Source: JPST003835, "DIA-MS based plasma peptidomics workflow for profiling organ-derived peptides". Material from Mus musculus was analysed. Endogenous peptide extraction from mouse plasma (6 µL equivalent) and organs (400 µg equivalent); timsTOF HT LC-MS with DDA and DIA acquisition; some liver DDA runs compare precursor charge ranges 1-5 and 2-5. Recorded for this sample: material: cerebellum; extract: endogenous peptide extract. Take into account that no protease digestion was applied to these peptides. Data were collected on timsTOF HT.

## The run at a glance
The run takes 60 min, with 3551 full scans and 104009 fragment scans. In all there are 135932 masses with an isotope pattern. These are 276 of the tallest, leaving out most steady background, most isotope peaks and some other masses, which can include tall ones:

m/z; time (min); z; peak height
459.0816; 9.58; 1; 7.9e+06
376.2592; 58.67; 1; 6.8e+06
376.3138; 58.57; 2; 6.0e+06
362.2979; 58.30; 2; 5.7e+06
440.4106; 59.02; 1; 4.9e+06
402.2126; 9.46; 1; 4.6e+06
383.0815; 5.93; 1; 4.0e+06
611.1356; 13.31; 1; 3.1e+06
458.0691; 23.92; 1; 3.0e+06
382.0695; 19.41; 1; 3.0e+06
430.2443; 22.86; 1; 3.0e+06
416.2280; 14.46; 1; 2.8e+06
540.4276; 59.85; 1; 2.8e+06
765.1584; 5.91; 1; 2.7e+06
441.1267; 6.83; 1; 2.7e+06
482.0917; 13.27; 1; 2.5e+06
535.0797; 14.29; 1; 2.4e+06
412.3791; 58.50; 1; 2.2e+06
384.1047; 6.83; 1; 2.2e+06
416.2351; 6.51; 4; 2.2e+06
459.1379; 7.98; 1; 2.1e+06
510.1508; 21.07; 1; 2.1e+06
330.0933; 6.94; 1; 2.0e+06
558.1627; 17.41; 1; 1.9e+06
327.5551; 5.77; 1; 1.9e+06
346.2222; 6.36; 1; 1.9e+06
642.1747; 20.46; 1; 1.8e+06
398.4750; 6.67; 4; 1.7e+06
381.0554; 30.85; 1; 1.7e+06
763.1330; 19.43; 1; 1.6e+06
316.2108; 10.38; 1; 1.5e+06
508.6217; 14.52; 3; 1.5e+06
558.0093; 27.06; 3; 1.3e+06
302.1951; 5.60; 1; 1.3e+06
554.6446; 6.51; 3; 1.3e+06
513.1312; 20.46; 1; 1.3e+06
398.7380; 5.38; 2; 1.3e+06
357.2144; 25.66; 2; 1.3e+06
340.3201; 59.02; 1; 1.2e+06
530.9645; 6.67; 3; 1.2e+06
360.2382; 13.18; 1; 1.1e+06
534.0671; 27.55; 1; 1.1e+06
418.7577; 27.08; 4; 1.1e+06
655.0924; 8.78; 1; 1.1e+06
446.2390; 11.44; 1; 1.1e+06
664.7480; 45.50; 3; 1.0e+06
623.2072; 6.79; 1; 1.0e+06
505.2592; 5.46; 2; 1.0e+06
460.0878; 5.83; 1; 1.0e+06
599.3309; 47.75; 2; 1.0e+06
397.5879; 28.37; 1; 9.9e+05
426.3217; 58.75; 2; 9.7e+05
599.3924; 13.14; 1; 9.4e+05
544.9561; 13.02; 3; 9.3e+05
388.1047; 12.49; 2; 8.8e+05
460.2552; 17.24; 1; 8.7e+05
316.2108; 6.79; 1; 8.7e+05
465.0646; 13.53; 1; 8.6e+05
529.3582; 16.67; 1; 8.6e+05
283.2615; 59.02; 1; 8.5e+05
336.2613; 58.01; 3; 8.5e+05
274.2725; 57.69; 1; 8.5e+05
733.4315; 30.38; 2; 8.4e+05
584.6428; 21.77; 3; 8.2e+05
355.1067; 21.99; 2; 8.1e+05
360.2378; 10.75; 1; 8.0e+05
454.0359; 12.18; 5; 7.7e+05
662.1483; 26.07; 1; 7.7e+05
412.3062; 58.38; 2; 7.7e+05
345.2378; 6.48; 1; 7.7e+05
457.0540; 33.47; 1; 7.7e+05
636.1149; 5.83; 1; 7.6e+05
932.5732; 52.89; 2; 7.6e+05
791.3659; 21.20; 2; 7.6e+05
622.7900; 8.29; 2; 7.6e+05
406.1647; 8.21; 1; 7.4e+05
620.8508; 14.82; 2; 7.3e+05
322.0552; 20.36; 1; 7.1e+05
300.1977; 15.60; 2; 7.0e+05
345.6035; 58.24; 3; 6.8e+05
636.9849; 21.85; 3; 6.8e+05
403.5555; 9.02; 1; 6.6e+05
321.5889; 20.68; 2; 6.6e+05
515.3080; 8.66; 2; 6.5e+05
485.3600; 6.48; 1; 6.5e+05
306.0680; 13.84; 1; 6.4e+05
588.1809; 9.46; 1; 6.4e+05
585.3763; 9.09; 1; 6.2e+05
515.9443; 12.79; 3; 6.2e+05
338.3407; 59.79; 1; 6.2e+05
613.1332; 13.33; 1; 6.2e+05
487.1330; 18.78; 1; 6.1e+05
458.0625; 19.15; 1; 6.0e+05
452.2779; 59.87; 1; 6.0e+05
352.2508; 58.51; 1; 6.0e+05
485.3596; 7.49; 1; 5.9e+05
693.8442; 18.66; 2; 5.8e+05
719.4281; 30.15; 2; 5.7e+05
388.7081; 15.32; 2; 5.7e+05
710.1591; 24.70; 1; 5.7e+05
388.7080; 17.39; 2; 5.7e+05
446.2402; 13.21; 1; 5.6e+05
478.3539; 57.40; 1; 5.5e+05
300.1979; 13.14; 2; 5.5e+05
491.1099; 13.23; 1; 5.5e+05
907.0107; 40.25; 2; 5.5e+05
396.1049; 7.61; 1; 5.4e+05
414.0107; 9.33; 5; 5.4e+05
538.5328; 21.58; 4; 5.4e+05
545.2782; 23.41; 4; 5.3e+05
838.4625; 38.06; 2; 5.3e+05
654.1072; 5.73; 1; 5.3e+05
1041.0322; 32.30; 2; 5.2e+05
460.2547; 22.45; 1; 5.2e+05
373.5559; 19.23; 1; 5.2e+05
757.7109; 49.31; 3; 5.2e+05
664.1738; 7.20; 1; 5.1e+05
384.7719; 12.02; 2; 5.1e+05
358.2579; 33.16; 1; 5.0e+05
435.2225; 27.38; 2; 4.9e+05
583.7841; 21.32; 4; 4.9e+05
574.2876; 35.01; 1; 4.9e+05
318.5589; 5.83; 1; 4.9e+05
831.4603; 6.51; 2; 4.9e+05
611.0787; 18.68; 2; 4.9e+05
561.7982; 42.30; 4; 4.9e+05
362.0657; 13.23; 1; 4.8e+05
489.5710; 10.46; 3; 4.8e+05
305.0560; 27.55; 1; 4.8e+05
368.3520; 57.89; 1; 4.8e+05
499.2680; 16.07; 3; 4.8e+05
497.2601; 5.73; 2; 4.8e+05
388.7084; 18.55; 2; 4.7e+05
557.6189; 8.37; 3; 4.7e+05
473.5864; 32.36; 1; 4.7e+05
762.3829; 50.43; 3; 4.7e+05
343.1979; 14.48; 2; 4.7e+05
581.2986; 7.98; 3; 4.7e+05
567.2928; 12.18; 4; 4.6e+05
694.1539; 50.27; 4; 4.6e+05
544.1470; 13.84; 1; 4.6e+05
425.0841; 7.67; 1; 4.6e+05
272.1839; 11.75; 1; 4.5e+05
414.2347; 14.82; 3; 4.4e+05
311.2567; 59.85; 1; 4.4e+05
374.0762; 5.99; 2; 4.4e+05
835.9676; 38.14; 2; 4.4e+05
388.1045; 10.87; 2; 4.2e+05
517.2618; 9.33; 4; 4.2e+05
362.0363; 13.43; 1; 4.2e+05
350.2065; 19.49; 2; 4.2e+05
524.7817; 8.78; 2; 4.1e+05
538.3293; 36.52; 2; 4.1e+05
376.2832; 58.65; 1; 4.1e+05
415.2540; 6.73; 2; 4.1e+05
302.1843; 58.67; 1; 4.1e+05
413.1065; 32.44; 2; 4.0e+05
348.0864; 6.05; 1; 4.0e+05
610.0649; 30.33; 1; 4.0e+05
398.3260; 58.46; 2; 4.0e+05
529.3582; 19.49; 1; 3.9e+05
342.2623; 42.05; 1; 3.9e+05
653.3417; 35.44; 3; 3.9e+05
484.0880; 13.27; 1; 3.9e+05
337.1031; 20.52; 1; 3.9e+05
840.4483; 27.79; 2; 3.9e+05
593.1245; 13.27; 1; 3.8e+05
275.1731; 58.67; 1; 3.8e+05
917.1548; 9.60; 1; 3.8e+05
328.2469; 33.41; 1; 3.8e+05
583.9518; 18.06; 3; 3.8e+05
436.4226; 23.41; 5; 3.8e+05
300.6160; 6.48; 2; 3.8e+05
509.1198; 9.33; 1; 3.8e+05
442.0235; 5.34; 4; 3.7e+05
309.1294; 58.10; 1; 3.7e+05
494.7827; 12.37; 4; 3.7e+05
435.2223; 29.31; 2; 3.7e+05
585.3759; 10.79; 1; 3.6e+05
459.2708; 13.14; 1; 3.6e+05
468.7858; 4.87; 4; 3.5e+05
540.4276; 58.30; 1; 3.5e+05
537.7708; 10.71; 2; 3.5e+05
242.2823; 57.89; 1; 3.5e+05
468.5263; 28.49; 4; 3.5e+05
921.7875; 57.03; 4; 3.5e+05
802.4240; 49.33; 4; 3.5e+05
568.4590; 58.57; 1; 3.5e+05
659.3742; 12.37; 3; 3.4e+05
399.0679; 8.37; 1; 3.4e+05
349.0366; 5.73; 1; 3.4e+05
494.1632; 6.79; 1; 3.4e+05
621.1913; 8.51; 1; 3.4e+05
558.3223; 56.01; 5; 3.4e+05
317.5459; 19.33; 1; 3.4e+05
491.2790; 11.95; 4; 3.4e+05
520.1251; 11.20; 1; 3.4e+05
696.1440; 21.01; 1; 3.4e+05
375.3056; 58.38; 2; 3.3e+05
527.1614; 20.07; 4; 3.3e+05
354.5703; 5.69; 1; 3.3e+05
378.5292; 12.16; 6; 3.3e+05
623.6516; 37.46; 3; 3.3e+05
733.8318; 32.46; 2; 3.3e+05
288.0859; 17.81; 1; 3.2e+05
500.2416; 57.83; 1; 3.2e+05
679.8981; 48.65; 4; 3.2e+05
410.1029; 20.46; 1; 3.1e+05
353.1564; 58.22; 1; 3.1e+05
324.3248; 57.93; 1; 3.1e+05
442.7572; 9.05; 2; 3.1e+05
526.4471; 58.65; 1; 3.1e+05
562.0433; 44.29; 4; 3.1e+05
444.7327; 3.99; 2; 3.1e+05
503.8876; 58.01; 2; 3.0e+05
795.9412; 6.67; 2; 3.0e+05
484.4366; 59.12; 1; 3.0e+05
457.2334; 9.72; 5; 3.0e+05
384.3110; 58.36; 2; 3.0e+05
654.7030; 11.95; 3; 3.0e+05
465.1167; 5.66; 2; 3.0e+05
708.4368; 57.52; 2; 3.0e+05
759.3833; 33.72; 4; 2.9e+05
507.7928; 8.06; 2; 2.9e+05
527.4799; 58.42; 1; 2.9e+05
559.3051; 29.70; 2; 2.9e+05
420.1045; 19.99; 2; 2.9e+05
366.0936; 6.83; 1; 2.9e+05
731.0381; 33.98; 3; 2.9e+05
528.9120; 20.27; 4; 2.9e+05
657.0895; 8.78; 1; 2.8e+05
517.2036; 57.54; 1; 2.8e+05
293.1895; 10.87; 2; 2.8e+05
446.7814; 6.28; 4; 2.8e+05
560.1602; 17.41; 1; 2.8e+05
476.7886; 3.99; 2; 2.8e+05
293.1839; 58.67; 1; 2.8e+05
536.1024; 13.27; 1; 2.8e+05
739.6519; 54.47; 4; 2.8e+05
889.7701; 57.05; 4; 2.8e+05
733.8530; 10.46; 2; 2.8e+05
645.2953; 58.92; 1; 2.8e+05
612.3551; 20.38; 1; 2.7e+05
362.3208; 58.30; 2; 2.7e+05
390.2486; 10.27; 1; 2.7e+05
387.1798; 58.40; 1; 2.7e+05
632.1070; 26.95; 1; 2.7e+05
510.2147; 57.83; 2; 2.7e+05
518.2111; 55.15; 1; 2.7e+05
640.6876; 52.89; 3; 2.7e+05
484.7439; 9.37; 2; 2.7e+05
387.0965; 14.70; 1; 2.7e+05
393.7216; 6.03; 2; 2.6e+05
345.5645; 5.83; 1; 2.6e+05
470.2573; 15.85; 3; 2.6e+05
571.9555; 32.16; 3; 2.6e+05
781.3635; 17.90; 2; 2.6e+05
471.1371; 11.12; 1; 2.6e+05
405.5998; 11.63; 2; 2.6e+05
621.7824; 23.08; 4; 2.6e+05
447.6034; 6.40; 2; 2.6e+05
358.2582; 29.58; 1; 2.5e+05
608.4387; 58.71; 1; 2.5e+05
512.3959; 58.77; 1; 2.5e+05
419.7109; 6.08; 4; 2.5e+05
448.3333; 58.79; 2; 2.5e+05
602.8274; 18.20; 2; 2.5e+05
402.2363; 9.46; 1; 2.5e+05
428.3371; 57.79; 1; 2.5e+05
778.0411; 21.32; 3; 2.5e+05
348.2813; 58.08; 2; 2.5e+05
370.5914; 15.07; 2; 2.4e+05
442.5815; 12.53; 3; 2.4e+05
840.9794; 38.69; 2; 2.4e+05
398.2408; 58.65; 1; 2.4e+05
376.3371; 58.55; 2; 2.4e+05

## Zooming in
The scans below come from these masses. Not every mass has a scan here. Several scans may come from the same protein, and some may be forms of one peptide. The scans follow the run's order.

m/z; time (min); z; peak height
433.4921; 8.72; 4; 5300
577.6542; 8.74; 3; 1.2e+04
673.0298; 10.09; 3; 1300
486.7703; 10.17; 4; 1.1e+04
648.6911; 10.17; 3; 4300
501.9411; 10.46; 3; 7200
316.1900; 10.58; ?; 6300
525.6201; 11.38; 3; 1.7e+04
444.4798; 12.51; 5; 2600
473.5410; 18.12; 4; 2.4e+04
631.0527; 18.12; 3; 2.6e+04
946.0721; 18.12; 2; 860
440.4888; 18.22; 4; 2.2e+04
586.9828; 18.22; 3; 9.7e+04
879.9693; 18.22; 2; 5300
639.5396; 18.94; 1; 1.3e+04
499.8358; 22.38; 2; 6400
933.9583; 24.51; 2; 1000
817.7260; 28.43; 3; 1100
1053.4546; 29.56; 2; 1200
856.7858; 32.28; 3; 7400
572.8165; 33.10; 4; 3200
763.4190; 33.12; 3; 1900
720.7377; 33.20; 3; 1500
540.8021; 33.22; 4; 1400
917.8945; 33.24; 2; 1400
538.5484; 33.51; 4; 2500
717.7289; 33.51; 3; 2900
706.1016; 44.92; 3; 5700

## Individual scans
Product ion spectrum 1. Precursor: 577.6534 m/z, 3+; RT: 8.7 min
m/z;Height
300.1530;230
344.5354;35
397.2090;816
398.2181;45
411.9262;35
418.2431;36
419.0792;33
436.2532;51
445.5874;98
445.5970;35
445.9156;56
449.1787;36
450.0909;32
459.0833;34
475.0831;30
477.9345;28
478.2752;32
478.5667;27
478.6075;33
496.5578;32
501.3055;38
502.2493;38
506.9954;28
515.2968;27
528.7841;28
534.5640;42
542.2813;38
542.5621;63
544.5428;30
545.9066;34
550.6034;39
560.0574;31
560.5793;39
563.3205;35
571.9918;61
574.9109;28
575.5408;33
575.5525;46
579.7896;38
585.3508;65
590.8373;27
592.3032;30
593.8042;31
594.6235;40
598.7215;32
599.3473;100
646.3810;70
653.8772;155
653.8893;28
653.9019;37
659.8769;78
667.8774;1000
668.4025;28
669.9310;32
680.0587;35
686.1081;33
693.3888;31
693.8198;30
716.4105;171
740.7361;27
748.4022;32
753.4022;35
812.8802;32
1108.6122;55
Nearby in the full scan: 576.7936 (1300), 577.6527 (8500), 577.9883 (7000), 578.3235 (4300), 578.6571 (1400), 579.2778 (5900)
Peptide: ARPVSRPAPPPAHPPPS - 90%
Fragment ions: 667.88: b13^2 | 397.21: y4 | 300.15: y3 | 716.41: b14^2 | 599.35: b12^2 | 418.24: b8^2 | 515.30: b10^2 | 590.84: b12-NH3^2

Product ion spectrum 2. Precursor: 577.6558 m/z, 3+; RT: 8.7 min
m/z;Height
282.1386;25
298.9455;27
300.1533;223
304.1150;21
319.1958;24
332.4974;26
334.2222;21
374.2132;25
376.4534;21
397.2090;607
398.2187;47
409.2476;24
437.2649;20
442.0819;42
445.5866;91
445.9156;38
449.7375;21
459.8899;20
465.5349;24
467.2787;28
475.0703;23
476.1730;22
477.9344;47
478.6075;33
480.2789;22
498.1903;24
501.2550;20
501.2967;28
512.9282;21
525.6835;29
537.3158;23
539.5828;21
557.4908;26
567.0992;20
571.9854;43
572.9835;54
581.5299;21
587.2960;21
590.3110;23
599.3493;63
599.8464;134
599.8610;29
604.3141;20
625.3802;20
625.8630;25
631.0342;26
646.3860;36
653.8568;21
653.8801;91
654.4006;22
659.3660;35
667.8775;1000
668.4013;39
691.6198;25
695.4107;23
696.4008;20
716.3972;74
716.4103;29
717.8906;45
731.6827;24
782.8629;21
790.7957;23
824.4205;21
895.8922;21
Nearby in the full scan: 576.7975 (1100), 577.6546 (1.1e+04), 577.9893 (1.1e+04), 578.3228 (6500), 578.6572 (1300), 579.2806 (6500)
The same precursor as scan 1 and at about the same time. Recurring here: that scan's b12^2, b13^2, b14^2, y3 and y4.
Peptide: ARPVSRPAPPPAHPPPS - 60%
Fragment ions: 667.88: b13^2 | 397.21: y4 | 300.15: y3 | 716.40: b14^2 | 599.35: b12^2 | 571.99: prec-NH3^3 | 659.37: b13-NH3^2 | 374.21: b7-NH3^2 | 409.25: b8-H2O^2 | 537.32: internal PVSRP | 587.30: y6-H2O

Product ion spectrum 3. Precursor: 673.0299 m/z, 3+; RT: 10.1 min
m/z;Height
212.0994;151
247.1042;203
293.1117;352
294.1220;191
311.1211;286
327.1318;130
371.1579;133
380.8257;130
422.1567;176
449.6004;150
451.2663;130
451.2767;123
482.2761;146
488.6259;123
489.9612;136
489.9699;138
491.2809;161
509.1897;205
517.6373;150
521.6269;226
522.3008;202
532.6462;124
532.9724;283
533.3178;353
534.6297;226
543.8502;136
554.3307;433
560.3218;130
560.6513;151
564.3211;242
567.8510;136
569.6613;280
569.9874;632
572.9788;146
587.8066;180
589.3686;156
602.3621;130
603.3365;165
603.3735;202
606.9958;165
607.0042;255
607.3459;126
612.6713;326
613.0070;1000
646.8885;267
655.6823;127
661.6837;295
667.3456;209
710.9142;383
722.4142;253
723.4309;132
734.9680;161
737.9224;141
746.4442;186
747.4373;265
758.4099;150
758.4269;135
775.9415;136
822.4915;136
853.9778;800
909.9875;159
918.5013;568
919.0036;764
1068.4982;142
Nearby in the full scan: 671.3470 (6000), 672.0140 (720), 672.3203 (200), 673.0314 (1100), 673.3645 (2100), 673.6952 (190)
Peptide: TVGPKAPAVGKKASQASQEY - 90%
Fragment ions: 853.98: b18^2 | 919.00: b19^2 isotope | 918.50: b19^2 | 554.33: b6 | 710.91: b15^2 | 293.11: y2-H2O | 311.12: y2 | 646.89: b14^2 | 722.41: b8 | 667.35: prec-NH3^3 | 509.19: y4-NH3 | 603.37: b13^2 | 746.44: b16^2 | 422.16: y3-NH3 | 909.99: b19-NH3^2 | 737.92: b16-NH3^2 | 567.85: b12^2

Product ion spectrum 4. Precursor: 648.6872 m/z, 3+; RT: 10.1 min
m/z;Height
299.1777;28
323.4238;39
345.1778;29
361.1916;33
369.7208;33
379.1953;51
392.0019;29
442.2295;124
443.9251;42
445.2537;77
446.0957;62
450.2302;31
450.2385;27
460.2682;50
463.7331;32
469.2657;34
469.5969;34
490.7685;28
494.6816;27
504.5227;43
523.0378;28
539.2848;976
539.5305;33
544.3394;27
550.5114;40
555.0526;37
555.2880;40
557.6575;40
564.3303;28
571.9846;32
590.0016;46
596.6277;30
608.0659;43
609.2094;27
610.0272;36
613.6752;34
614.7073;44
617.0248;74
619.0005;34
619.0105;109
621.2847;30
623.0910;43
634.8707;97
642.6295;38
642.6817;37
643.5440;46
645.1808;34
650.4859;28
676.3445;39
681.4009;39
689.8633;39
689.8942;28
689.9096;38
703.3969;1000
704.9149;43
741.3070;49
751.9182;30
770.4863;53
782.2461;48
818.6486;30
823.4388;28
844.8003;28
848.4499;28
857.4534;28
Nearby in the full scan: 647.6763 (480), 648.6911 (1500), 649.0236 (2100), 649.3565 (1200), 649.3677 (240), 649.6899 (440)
Peptide: AARPVSRPAPPPAHPPPSAA - 90%
Fragment ions: 703.40: b14^2 | 539.28: y6 | 442.23: y5 | 634.87: b13^2 | 445.25: b9-NH3^2 | 379.20: internal PPPS | 555.29: y12^2 | 676.34: y7 | 642.68: prec-H2O^3 | 369.72: b7^2 | 751.92: b15^2 | 345.18: y4 | 299.18: b3 | 823.44: y17^2 | 564.33: b6-H2O

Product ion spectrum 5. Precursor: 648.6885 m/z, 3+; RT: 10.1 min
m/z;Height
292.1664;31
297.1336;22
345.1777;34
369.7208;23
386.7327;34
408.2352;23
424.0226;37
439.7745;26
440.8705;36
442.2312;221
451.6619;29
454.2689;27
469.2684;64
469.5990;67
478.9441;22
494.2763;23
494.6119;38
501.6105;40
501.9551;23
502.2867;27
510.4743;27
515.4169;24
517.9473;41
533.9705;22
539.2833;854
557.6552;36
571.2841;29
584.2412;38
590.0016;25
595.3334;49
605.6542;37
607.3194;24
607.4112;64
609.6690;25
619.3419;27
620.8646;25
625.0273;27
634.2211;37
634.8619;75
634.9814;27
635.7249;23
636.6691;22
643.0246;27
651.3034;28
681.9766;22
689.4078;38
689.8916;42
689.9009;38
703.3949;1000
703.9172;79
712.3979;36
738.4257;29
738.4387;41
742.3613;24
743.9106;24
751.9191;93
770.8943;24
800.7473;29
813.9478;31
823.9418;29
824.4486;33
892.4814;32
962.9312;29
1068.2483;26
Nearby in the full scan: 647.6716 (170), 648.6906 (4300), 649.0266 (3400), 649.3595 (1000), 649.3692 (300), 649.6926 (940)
The same precursor as scan 4 and at about the same time. Shared peaks include that scan's b7^2, b13^2, b14^2, b15^2, y4, y5 and y6.
Peptide: AARPVSRPAPPPAHPPPSAA - 90%
Fragment ions: 703.39: b14^2 | 539.28: y6 | 442.23: y5 | 751.92: b15^2 | 634.86: b13^2 | 738.44: b7 | 345.18: y4 | 892.48: b18^2 | 292.17: internal PPP | 502.29: b10^2 | 643.02: prec-NH3^3 | 369.72: b7^2

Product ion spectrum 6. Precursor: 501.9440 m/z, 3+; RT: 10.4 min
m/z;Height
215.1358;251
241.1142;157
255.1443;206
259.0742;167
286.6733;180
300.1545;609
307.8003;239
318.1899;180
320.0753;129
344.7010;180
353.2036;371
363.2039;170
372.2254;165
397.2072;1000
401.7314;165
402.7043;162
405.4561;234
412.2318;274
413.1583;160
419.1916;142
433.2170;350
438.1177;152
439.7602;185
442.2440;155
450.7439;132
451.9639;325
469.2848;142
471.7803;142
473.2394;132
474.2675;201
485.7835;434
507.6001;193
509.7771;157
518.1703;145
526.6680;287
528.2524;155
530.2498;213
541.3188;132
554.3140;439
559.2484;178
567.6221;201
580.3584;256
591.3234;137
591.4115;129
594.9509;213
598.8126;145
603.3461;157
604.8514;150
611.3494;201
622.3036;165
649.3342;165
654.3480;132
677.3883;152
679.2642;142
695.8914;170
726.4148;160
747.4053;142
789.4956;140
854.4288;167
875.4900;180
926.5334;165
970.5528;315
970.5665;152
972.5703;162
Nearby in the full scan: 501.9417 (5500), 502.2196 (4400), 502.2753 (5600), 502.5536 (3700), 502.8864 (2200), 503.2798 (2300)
Against scan 1, the neutral mass is about 227.13 Da lighter. Recurring here: that scan's y3 and y4. Moved by the same mass, divided by the ion's charge: scan 1's b10^2 to 401.73 (b8^2 here), b12^2 to 485.78 (b10^2 here), b13^2 to 554.31 (b11^2 here).
Peptide: PVSRPAPPPAHPPPS - 90%
Fragment ions: 397.21: y4 | 300.15: y3 | 554.31: b11^2 | 485.78: b10^2 | 353.20: b7^2 | 970.55: b10 | 412.23: internal SRPA | 363.20: internal PAPP | 401.73: b8^2 | 591.32: b6-NH3 | 654.35: y13^2

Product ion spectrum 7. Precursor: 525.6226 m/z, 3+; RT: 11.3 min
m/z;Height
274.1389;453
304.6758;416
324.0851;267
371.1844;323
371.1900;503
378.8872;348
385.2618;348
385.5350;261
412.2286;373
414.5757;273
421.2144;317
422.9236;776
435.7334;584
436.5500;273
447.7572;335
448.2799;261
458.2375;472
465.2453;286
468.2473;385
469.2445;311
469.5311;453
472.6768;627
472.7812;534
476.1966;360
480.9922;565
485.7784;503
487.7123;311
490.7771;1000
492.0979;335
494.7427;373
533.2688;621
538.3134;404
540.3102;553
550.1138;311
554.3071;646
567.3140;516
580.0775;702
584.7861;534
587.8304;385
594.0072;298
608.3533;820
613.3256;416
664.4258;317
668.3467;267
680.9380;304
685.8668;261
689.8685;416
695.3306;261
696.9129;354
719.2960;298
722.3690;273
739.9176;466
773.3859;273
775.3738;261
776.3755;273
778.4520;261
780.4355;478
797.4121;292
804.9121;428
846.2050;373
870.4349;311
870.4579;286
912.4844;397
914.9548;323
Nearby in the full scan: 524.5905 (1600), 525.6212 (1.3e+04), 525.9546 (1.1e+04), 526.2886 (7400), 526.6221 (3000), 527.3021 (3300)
Relative to scan 6, this peptide measures about 71.04 Da heavier. Recurring here: scan 6's b10^2 and b11^2. Shifted by that mass, divided by the ion's charge: that scan's y3 to 371.19 (y4 here), y4 to 468.25 (y5 here), y13^2 to 689.87 (y14^2 here).
Peptide: PVSRPAPPPAHPPPSA - 99%
Fragment ions: 608.35: b6 | 554.31: b11^2 | 435.73: y9^2 | 371.19: y4 | 485.78: b10^2 | 274.14: y3 | 304.68: b6^2 | 689.87: y14^2 | 468.25: y5 | 412.23: internal SRPA | 870.46: y9 | 773.39: y8

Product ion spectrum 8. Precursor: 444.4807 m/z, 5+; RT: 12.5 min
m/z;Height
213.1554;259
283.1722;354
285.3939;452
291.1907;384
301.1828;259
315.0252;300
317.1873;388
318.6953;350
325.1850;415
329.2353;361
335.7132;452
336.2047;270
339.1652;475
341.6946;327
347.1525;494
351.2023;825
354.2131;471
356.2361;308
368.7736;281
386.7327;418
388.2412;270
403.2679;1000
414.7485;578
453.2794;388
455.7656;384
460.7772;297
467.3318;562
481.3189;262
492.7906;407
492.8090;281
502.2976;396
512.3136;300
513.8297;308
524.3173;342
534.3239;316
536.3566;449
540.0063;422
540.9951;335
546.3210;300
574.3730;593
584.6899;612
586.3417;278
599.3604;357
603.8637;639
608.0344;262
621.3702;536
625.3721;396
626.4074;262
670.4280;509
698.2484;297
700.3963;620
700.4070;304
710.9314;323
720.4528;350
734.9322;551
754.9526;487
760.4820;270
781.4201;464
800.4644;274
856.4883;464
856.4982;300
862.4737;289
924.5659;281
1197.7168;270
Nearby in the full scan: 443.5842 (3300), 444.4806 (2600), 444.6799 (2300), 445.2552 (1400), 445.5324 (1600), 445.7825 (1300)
Peptide: AVLLPKKSSATVGPKAPAVGKKA - 60%
Fragment ions: 403.27: y4 | 603.86: y13-NH3^2 | 734.93: y16^2 | 670.43: y7 | 335.71: y7^2 | 512.31: y11^2 | 608.03: y19^3

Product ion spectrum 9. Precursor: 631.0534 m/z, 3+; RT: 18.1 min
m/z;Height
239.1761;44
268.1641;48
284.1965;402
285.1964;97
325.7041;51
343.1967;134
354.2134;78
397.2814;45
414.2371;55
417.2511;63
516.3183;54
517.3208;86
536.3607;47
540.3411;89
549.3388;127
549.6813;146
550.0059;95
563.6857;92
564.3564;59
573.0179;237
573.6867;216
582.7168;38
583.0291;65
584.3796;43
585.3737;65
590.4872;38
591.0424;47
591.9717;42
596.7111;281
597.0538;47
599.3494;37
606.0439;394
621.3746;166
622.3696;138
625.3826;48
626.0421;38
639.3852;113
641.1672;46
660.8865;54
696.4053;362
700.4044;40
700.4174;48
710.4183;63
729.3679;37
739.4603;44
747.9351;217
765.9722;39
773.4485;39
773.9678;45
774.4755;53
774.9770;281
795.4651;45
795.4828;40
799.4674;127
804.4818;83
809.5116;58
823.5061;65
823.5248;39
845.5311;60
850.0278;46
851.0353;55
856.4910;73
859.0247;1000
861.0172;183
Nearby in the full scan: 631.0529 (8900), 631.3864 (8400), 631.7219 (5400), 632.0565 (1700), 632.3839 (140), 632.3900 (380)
Peptide: AVLLPKKSSATVGPKAPAVG - 99%
Fragment ions: 859.02: b18^2 | 284.20: b3 | 696.41: y8 | 774.98: b16^2 | 747.94: y16^2 | 861.02: y18^2 | 343.20: y4 | 639.39: y7 | 804.48: y17^2 | 354.21: internal GPKA | 823.51: b17^2 | 414.24: y5 | 268.16: internal PAV | 625.38: prec-NH3^3 | 850.03: b18-H2O^2 | 397.28: b4 | 795.47: y9 | 739.46: b15^2 | 765.97: b16-H2O^2 | 599.35: internal PKKSSA

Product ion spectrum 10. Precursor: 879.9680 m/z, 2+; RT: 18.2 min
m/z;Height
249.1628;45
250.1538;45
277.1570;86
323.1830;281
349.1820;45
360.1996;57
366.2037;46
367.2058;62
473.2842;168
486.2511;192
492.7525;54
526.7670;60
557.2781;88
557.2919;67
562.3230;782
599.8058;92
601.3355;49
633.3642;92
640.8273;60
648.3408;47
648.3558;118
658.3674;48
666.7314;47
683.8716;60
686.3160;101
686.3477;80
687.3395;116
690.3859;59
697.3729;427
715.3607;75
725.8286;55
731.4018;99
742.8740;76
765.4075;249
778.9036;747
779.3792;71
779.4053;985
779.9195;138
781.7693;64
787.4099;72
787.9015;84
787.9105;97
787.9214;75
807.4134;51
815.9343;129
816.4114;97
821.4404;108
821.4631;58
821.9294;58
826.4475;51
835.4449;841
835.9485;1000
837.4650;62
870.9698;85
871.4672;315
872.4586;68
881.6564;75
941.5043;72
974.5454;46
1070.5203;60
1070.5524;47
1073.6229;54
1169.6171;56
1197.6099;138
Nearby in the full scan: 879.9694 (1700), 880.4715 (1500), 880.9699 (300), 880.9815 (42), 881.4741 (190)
Peptide: KGHYAERVGAGAPVYLA - 99%
Fragment ions: 835.95: b16^2 isotope | 779.41: b15^2 isotope | 835.44: b16^2 | 562.32: y5 | 778.90: b15^2 | 697.37: b14^2 | 871.47: prec-NH3^2 | 323.18: b3 | 486.25: b4 | 1197.61: b12 | 815.93: y16^2 | 686.32: b6 | 787.91: y15^2 isotope | 633.36: y6 | 557.28: b5 | 277.16: internal YL | 870.97: prec-H2O^2 | 787.41: y15^2 | 941.50: b8 | 526.77: b10-NH3^2 | 690.39: y7 | 1169.62: a12 | 1073.62: y11 | 807.41: y16-NH3^2 | 826.45: b16-H2O^2 | 366.20: y3 | 249.16: internal YL-CO

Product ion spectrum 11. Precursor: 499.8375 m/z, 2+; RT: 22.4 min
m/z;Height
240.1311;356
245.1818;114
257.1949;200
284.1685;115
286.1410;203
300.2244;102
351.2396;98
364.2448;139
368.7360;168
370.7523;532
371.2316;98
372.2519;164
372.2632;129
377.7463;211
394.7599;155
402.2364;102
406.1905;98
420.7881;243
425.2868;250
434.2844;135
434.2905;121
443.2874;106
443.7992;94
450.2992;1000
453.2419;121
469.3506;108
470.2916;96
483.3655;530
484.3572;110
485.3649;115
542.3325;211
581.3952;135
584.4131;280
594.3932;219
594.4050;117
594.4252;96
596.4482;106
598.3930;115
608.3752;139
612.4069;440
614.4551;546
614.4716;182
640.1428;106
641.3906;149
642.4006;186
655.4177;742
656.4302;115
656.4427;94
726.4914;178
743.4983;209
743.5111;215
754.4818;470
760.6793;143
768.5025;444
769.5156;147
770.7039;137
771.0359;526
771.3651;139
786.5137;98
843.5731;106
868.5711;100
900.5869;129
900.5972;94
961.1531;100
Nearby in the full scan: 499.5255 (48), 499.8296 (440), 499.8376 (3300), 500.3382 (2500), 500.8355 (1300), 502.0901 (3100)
Peptide: VGVEKKLLL - 99%
Fragment ions: 450.30: y8^2 | 614.46: y5 | 483.37: internal KKLL | 754.48: b7 | 425.29: b8-H2O^2 | 377.75: b7^2 | 743.50: y6 | 368.74: b7-H2O^2 | 372.25: y6^2 | 641.39: b6 | 434.28: b8^2 | 245.18: y2

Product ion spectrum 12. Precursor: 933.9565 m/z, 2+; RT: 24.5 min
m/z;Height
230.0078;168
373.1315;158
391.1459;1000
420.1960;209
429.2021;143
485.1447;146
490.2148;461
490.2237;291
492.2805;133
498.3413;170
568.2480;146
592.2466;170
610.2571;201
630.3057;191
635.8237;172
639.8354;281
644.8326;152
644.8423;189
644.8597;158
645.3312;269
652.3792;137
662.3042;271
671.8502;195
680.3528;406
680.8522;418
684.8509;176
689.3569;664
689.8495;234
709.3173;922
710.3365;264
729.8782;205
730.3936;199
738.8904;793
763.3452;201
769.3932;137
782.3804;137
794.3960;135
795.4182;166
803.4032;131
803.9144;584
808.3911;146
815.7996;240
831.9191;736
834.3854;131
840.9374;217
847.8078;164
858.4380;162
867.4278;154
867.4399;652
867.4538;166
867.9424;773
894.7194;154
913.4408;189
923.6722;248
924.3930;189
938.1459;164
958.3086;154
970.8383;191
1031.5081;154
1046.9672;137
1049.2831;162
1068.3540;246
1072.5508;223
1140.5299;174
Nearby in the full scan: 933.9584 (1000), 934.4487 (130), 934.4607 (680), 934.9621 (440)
Peptide: EGPYYVKPVATTAVEGAD - 99%
Fragment ions: 391.15: y4 | 709.32: b6 | 738.89: b14^2 | 867.94: b17^2 isotope | 831.92: b16^2 | 689.36: b13^2 | 867.44: b17^2 | 490.21: y5 | 680.85: b13-NH3^2 | 680.35: b13-H2O^2 | 662.30: y7 | 645.33: b12-NH3^2 | 840.94: y16^2 | 729.88: b14-H2O^2 | 610.26: b5 | 763.35: y8 | 592.25: b5-H2O | 858.44: b17-H2O^2 | 373.13: y4-H2O | 644.83: b12-H2O^2 | 794.40: b15-H2O^2 | 803.40: b15^2 | 834.39: y9

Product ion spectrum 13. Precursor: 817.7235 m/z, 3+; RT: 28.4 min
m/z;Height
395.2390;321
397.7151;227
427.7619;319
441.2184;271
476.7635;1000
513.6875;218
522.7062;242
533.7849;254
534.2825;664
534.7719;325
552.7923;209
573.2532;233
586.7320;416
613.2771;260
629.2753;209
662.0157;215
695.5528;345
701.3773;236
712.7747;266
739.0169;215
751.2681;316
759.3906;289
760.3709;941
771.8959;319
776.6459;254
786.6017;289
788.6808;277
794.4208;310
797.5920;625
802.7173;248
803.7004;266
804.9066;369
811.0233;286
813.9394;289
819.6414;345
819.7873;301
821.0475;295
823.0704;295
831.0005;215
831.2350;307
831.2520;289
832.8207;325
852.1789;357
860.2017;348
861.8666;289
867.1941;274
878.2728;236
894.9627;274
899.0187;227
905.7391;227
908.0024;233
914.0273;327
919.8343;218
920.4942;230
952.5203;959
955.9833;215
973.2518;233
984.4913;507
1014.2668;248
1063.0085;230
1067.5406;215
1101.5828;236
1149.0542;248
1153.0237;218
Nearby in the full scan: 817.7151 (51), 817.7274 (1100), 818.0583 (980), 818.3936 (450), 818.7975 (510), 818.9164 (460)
Peptide: GDPKEEEEEELVDPLTTVREH - 60%
Fragment ions: 476.76: y8^2 | 952.52: y8 | 760.37: y19^3 | 534.28: y9^2 | 586.73: b10^2 | 441.22: y3 | 1067.54: y9

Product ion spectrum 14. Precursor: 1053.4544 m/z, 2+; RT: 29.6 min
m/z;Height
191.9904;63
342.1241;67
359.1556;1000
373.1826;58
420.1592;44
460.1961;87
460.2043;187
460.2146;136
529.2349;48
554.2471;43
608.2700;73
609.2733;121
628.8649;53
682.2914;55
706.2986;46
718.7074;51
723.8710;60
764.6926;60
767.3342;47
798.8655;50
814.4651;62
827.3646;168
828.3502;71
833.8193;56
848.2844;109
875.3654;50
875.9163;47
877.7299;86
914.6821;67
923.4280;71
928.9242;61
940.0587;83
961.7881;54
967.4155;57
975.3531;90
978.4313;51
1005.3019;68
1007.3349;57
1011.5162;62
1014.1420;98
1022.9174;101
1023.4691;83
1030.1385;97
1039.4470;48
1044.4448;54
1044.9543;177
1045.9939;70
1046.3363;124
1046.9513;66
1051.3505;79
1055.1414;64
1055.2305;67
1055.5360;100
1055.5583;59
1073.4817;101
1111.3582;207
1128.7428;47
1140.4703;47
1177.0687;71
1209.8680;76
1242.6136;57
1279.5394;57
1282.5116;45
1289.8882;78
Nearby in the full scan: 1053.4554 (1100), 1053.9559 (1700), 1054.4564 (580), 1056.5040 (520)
Peptide: RDTPENNPDTPFDFTPEN - 90%
Fragment ions: 359.16: y3 | 460.20: y4 | 1044.95: prec-NH3^2 | 827.36: b7 | 608.27: internal PFDFT | 342.12: y3-NH3 | 373.18: b3 | 1279.54: y11 | 1044.44: prec-H2O^2 | 978.43: b17-H2O^2 | 1039.45: b9

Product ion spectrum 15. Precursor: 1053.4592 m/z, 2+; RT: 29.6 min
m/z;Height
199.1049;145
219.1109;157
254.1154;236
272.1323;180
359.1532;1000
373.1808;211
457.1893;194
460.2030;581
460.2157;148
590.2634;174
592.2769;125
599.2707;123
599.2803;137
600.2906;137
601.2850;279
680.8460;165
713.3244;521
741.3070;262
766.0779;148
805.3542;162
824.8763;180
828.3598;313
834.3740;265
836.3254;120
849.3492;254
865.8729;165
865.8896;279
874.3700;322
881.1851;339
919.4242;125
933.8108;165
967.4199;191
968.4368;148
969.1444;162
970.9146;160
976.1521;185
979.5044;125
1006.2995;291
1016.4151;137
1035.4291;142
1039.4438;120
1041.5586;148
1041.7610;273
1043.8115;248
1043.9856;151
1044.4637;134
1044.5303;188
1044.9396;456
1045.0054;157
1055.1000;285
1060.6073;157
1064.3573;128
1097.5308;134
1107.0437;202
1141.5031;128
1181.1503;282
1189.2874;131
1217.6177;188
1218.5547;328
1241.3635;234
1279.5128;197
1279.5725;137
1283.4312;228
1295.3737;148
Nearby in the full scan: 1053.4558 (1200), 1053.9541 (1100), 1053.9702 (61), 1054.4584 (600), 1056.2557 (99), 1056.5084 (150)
The same precursor as scan 14 and at about the same time. The peaks in common include that scan's b3, b9, y3 and y4.
Peptide: RDTPENNPDTPFDFTPEN - 90%
Fragment ions: 359.15: y3 | 460.20: y4 | 713.32: b6 | 1044.94: prec-NH3^2 | 874.37: b15^2 | 741.31: b13-H2O^2 | 373.18: b3 | 272.13: b2 | 865.87: b15-NH3^2 | 599.28: b5 | 1279.57: y11 | 1044.46: prec-H2O^2 | 1039.44: b9

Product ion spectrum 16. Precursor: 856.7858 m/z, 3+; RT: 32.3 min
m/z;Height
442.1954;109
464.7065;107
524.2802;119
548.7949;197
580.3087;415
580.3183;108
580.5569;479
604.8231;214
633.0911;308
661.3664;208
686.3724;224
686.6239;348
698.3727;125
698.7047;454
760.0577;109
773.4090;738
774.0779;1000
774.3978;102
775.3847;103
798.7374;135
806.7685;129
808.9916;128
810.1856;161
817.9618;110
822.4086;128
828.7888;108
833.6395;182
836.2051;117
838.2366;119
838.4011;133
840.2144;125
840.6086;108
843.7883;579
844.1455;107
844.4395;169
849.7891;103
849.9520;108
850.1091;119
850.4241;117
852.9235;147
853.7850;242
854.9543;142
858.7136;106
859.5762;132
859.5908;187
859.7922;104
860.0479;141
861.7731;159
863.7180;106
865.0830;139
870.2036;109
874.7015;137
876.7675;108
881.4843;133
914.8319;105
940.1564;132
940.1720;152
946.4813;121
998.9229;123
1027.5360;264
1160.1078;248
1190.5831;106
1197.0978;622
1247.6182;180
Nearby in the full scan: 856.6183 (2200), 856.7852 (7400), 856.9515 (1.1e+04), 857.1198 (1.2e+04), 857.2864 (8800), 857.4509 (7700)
Peptide: none found

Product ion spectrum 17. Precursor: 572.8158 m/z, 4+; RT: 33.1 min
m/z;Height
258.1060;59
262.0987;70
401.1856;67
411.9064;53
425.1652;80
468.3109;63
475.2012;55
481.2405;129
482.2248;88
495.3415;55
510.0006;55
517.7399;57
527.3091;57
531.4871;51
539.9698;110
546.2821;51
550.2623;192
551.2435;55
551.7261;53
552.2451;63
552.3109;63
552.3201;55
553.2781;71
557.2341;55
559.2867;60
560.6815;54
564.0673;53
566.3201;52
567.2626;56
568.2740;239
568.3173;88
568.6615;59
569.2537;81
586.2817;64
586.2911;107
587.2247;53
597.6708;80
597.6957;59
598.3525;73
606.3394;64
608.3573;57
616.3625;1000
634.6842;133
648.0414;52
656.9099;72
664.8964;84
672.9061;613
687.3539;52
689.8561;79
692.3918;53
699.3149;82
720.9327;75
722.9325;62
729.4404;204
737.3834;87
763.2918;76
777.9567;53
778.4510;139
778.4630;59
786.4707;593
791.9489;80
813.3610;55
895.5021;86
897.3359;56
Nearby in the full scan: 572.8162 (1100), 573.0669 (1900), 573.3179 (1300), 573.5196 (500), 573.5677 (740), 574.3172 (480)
Peptide: QELQSMNIIPRLKLAKYNE - 99%
Fragment ions: 616.36: y10^2 | 672.91: y11^2 | 786.47: y13^2 | 568.27: b5-H2O | 729.44: y12^2 | 481.24: b4-H2O | 568.32: y14^3 | 482.22: b4-NH3 | 737.38: y6 | 895.50: y15^2 | 699.31: b6-H2O | 569.25: b5-NH3 | 425.17: y3 | 720.93: y12-NH3^2 | 262.10: y2 | 586.28: b5 | 778.46: y13-NH3^2 isotope | 258.11: b2 | 813.36: b7-H2O | 495.34: internal PRLK | 777.96: y13-NH3^2

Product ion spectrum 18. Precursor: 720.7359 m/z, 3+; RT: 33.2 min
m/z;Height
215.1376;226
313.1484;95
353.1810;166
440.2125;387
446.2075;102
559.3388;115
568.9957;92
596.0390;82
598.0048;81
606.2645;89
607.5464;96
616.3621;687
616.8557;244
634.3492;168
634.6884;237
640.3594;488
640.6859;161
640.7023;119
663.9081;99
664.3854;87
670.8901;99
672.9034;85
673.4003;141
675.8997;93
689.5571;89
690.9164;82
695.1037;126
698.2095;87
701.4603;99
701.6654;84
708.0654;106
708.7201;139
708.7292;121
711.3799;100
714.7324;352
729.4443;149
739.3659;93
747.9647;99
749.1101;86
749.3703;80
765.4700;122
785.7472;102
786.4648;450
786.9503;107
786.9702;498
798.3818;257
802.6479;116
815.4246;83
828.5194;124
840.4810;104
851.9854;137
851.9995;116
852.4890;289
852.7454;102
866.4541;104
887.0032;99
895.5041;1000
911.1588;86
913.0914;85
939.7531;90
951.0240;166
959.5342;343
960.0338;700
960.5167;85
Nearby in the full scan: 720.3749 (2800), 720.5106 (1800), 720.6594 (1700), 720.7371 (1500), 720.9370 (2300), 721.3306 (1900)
Relative to scan 17, this peptide measures about 128.05 Da lighter. Shared peaks include that scan's y10^2, y11^2, y12^2, y13^2 and y15^2.
Peptide: ELQSMNIIPRLKLAKYNE - 90%
Fragment ions: 895.50: y15^2 | 960.03: y16^2 isotope | 616.36: y10^2 | 786.97: y13^2 isotope | 786.46: y13^2 | 440.21: b4-H2O | 714.73: prec-H2O^3 | 959.53: y16^2 | 798.38: b7-H2O | 215.14: a2 | 951.02: y16-NH3^2 | 353.18: b3-H2O | 729.44: y12^2 | 851.99: y14^2 | 446.21: internal SMNI | 664.39: y11-NH3^2 | 672.90: y11^2

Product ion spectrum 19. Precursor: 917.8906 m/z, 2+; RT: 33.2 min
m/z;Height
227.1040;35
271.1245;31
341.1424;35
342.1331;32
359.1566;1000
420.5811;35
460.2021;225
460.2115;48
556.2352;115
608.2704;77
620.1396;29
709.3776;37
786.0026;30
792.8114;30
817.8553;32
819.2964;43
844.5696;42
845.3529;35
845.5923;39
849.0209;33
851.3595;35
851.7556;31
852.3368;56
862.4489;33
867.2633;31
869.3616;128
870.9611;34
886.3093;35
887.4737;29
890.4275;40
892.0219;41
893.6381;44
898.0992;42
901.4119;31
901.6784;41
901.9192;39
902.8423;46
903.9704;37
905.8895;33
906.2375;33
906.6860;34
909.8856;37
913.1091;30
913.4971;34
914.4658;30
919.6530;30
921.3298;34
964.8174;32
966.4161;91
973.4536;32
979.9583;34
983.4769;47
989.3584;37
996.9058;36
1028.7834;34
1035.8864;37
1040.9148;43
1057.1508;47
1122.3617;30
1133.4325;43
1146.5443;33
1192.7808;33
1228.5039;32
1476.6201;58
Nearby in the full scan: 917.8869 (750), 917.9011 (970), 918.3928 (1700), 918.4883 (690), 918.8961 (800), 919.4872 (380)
Compared with scan 14, this peptide measures about 271.13 Da lighter. Shared peaks include that scan's y3 and y4. Moved by the same mass: scan 14's b7 to 556.24 (b5 here).
Peptide: TPENNPDTPFDFTPEN - 90%
Fragment ions: 359.16: y3 | 460.20: y4 | 869.36: b8 | 556.24: b5 | 966.42: b9 | 608.27: internal PFDFT | 1476.62: b13 | 852.34: b8-NH3 | 341.14: y3-H2O | 227.10: internal PE | 851.36: b8-H2O | 1228.50: b11 | 342.13: y3-NH3

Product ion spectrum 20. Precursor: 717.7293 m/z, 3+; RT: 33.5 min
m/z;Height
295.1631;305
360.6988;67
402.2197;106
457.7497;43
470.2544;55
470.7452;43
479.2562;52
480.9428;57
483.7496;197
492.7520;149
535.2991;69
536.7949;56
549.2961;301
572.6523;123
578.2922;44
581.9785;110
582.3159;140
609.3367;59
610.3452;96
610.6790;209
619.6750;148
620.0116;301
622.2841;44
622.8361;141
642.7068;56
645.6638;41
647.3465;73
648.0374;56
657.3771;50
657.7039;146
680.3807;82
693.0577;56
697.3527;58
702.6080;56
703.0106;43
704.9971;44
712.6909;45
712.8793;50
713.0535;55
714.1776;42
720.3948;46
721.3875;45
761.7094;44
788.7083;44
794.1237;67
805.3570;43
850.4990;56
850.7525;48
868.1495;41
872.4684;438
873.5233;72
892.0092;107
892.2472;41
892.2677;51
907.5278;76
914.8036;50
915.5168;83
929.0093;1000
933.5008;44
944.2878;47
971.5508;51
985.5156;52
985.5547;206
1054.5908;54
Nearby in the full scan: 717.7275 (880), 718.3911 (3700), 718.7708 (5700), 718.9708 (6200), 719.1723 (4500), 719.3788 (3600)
Peptide: LRGGHAGATYIFGKSGGLILY - 90%
Fragment ions: 929.01: b19^2 | 872.47: b18^2 | 295.16: y2 | 549.30: b11^2 | 985.55: b20^2 | 483.75: b10-H2O^2 | 492.75: b10^2 | 622.84: b12^2 | 402.22: b9-H2O^2 | 907.53: y9 | 360.70: b8^2 | 850.50: y8 | 1054.59: y10 | 720.39: b8

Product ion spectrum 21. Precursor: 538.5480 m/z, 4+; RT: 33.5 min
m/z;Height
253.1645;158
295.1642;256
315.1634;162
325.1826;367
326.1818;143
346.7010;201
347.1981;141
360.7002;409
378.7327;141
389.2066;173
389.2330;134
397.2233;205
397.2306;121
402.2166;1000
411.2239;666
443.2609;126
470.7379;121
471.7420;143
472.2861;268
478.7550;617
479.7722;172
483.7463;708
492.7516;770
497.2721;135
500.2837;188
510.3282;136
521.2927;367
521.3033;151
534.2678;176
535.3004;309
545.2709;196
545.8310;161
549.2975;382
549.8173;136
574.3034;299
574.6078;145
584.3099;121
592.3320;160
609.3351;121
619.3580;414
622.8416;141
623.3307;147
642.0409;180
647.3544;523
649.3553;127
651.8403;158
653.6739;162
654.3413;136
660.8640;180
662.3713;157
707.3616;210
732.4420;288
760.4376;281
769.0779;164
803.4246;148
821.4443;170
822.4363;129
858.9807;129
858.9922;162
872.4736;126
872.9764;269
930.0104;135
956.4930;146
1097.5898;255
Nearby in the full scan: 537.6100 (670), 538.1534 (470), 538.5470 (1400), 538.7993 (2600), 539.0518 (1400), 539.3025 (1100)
The same neutral mass as scan 20, at another charge and at about the same time. The peaks in common include that scan's b8^2, b10^2, b11^2, b12^2, b18^2 and y2.
Peptide: LRGGHAGATYIFGKSGGLILY - 99%
Fragment ions: 402.22: b9-H2O^2 | 492.75: b10^2 | 483.75: b10-H2O^2 | 411.22: b9^2 | 360.70: b8^2 | 549.30: b11^2 | 325.18: b7^2 | 521.29: b5 | 295.16: y2 | 1097.59: b11 | 821.44: b9 | 592.33: b6 | 253.16: b2-NH3 | 803.42: b9-H2O | 622.84: b12^2 | 649.36: b7 | 872.47: b18^2

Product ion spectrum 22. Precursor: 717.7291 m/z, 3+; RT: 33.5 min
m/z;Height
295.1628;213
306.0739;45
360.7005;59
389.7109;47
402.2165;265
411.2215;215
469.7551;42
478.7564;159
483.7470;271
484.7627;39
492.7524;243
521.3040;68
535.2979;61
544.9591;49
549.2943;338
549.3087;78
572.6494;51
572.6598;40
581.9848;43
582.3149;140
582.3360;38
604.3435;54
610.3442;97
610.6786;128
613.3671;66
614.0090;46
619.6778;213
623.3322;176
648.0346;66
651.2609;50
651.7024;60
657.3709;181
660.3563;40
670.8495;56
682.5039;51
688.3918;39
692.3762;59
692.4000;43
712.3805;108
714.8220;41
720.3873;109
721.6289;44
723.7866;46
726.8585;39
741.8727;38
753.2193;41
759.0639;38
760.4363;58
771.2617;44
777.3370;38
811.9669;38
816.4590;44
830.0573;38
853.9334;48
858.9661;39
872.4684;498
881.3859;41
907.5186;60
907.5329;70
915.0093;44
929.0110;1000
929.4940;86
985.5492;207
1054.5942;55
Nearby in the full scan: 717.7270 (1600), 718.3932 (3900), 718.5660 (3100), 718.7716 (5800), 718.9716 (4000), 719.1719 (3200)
Same precursor as scan 20 and at about the same time. The peaks in common include that scan's b10^2, b11^2, b18^2, b19^2, b20^2, y2, y9 and y10.
Peptide: LRGGHAGATYIFGKSGGLILY - 90%
Fragment ions: 929.01: b19^2 | 872.47: b18^2 | 549.29: b11^2 | 483.75: b10-H2O^2 | 402.22: b9-H2O^2 | 492.75: b10^2 | 411.22: b9^2 | 295.16: y2 | 985.55: b20^2 | 657.37: y12-NH3^2 | 720.39: b8 | 521.30: b5 | 907.52: y9 | 360.70: b8^2 | 1054.59: y10

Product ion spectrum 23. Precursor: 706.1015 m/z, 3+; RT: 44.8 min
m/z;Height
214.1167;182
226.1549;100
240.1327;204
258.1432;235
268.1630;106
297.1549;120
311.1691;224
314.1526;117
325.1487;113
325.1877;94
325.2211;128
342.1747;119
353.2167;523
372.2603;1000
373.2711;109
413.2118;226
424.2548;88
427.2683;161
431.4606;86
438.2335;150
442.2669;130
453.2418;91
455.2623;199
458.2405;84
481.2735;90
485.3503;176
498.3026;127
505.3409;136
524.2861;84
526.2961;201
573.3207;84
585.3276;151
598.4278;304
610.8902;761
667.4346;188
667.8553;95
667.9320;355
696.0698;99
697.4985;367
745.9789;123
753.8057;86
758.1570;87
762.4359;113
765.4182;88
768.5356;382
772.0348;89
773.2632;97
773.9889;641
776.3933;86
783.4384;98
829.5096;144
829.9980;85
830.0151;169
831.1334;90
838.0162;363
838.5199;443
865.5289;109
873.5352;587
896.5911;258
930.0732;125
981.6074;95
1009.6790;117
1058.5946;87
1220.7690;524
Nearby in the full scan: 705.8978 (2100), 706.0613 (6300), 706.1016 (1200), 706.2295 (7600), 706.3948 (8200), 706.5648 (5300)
Peptide: GVTIAQGGVLPNIQAVLLPKK - 99%
Fragment ions: 372.26: y3 | 610.89: y11^2 | 773.99: y15^2 | 873.54: y17^2 | 1220.77: y11 | 353.22: b4-H2O | 838.52: y16^2 isotope | 768.54: y7 | 697.50: y6 | 838.02: y16^2 | 598.43: y5 | 896.59: y8 | 258.14: b3 | 240.13: b3-H2O | 667.43: y12^2 | 214.12: internal GGV | 485.35: y4 | 830.02: y16-NH3^2 isotope | 829.51: y16-NH3^2 | 505.34: y9^2 | 442.27: b5 | 930.07: y18^2 | 342.17: internal QGGV | 1009.68: y9 | 226.15: internal PK | 783.44: b9 | 325.19: internal LPN | 424.25: b5-H2O | 765.42: b9-H2O | 524.29: internal PNIQA

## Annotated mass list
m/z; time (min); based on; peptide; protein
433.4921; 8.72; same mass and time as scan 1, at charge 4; ARPVSRPAPPPAHPPPS; Chchd10
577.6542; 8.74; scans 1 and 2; ARPVSRPAPPPAHPPPS; Chchd10
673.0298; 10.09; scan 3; TVGPKAPAVGKKASQASQEY; H2ax
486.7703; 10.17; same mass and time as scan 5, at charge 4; AARPVSRPAPPPAHPPPSAA; Chchd10
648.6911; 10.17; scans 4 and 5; AARPVSRPAPPPAHPPPSAA; Chchd10
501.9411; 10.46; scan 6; PVSRPAPPPAHPPPS; Chchd10
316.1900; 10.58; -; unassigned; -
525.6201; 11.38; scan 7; PVSRPAPPPAHPPPSA; Chchd10
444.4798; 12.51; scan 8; AVLLPKKSSATVGPKAPAVGKKA (uncertain); H2ax, if the peptide is right
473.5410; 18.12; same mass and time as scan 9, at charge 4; AVLLPKKSSATVGPKAPAVG; H2ax
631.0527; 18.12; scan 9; AVLLPKKSSATVGPKAPAVG; H2ax
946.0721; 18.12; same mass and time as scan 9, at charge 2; AVLLPKKSSATVGPKAPAVG; H2ax
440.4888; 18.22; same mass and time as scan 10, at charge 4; KGHYAERVGAGAPVYLA; H2ax
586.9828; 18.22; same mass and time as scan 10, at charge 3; KGHYAERVGAGAPVYLA; H2ax
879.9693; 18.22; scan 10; KGHYAERVGAGAPVYLA; H2ax
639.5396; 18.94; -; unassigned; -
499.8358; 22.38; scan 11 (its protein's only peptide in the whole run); VGVEKKLLL; Dync1li2 (rests on one peptide)
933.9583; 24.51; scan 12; EGPYYVKPVATTAVEGAD; Psmd5
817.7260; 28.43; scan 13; GDPKEEEEEELVDPLTTVREH (uncertain); Uqcrh, if the peptide is right
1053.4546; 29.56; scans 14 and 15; RDTPENNPDTPFDFTPEN; Ndufv2
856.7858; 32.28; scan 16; unassigned; -
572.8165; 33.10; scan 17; QELQSMNIIPRLKLAKYNE; Polr3b
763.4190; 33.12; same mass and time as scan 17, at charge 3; QELQSMNIIPRLKLAKYNE; Polr3b
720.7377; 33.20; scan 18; ELQSMNIIPRLKLAKYNE; Polr3b
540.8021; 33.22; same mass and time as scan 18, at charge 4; ELQSMNIIPRLKLAKYNE; Polr3b
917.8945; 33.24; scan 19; TPENNPDTPFDFTPEN; Ndufv2
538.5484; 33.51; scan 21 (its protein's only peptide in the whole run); LRGGHAGATYIFGKSGGLILY; Nrxn3 (rests on one peptide)
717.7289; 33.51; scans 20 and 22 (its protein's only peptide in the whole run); LRGGHAGATYIFGKSGGLILY; Nrxn3 (rests on one peptide)
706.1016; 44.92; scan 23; GVTIAQGGVLPNIQAVLLPKK; H2ax (or a close relative)

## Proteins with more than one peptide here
- Scans 1, 4, 5, 6 and 7: 4 peptides of Coiled-coil-helix-coiled-coil-helix domain containing 10 (Chchd10, Q7TNL9). These scans cover residues 9-28 of its 138 residues. Scan 2 may belong here too.
- Scans 3, 9, 10 and 23: 4 peptides of Histone H2AX (H2ax, P27661). These scans cover residues 37-53 and 100-143 of its 143 residues. 1 of the peptides could also come from a close relative. Scan 8 may belong here too.
- Scans 14, 15 and 19: 2 peptides of NADH dehydrogenase [ubiquinone] flavoprotein 2, mitochondrial (Ndufv2, Q9D6J6). These scans cover residues 41-58 of its 248 residues.
- Scans 17 and 18: 2 peptides of DNA-directed RNA polymerase III subunit RPC2 (Polr3b, P59470). These scans cover residues 1115-1133 of its 1133 residues.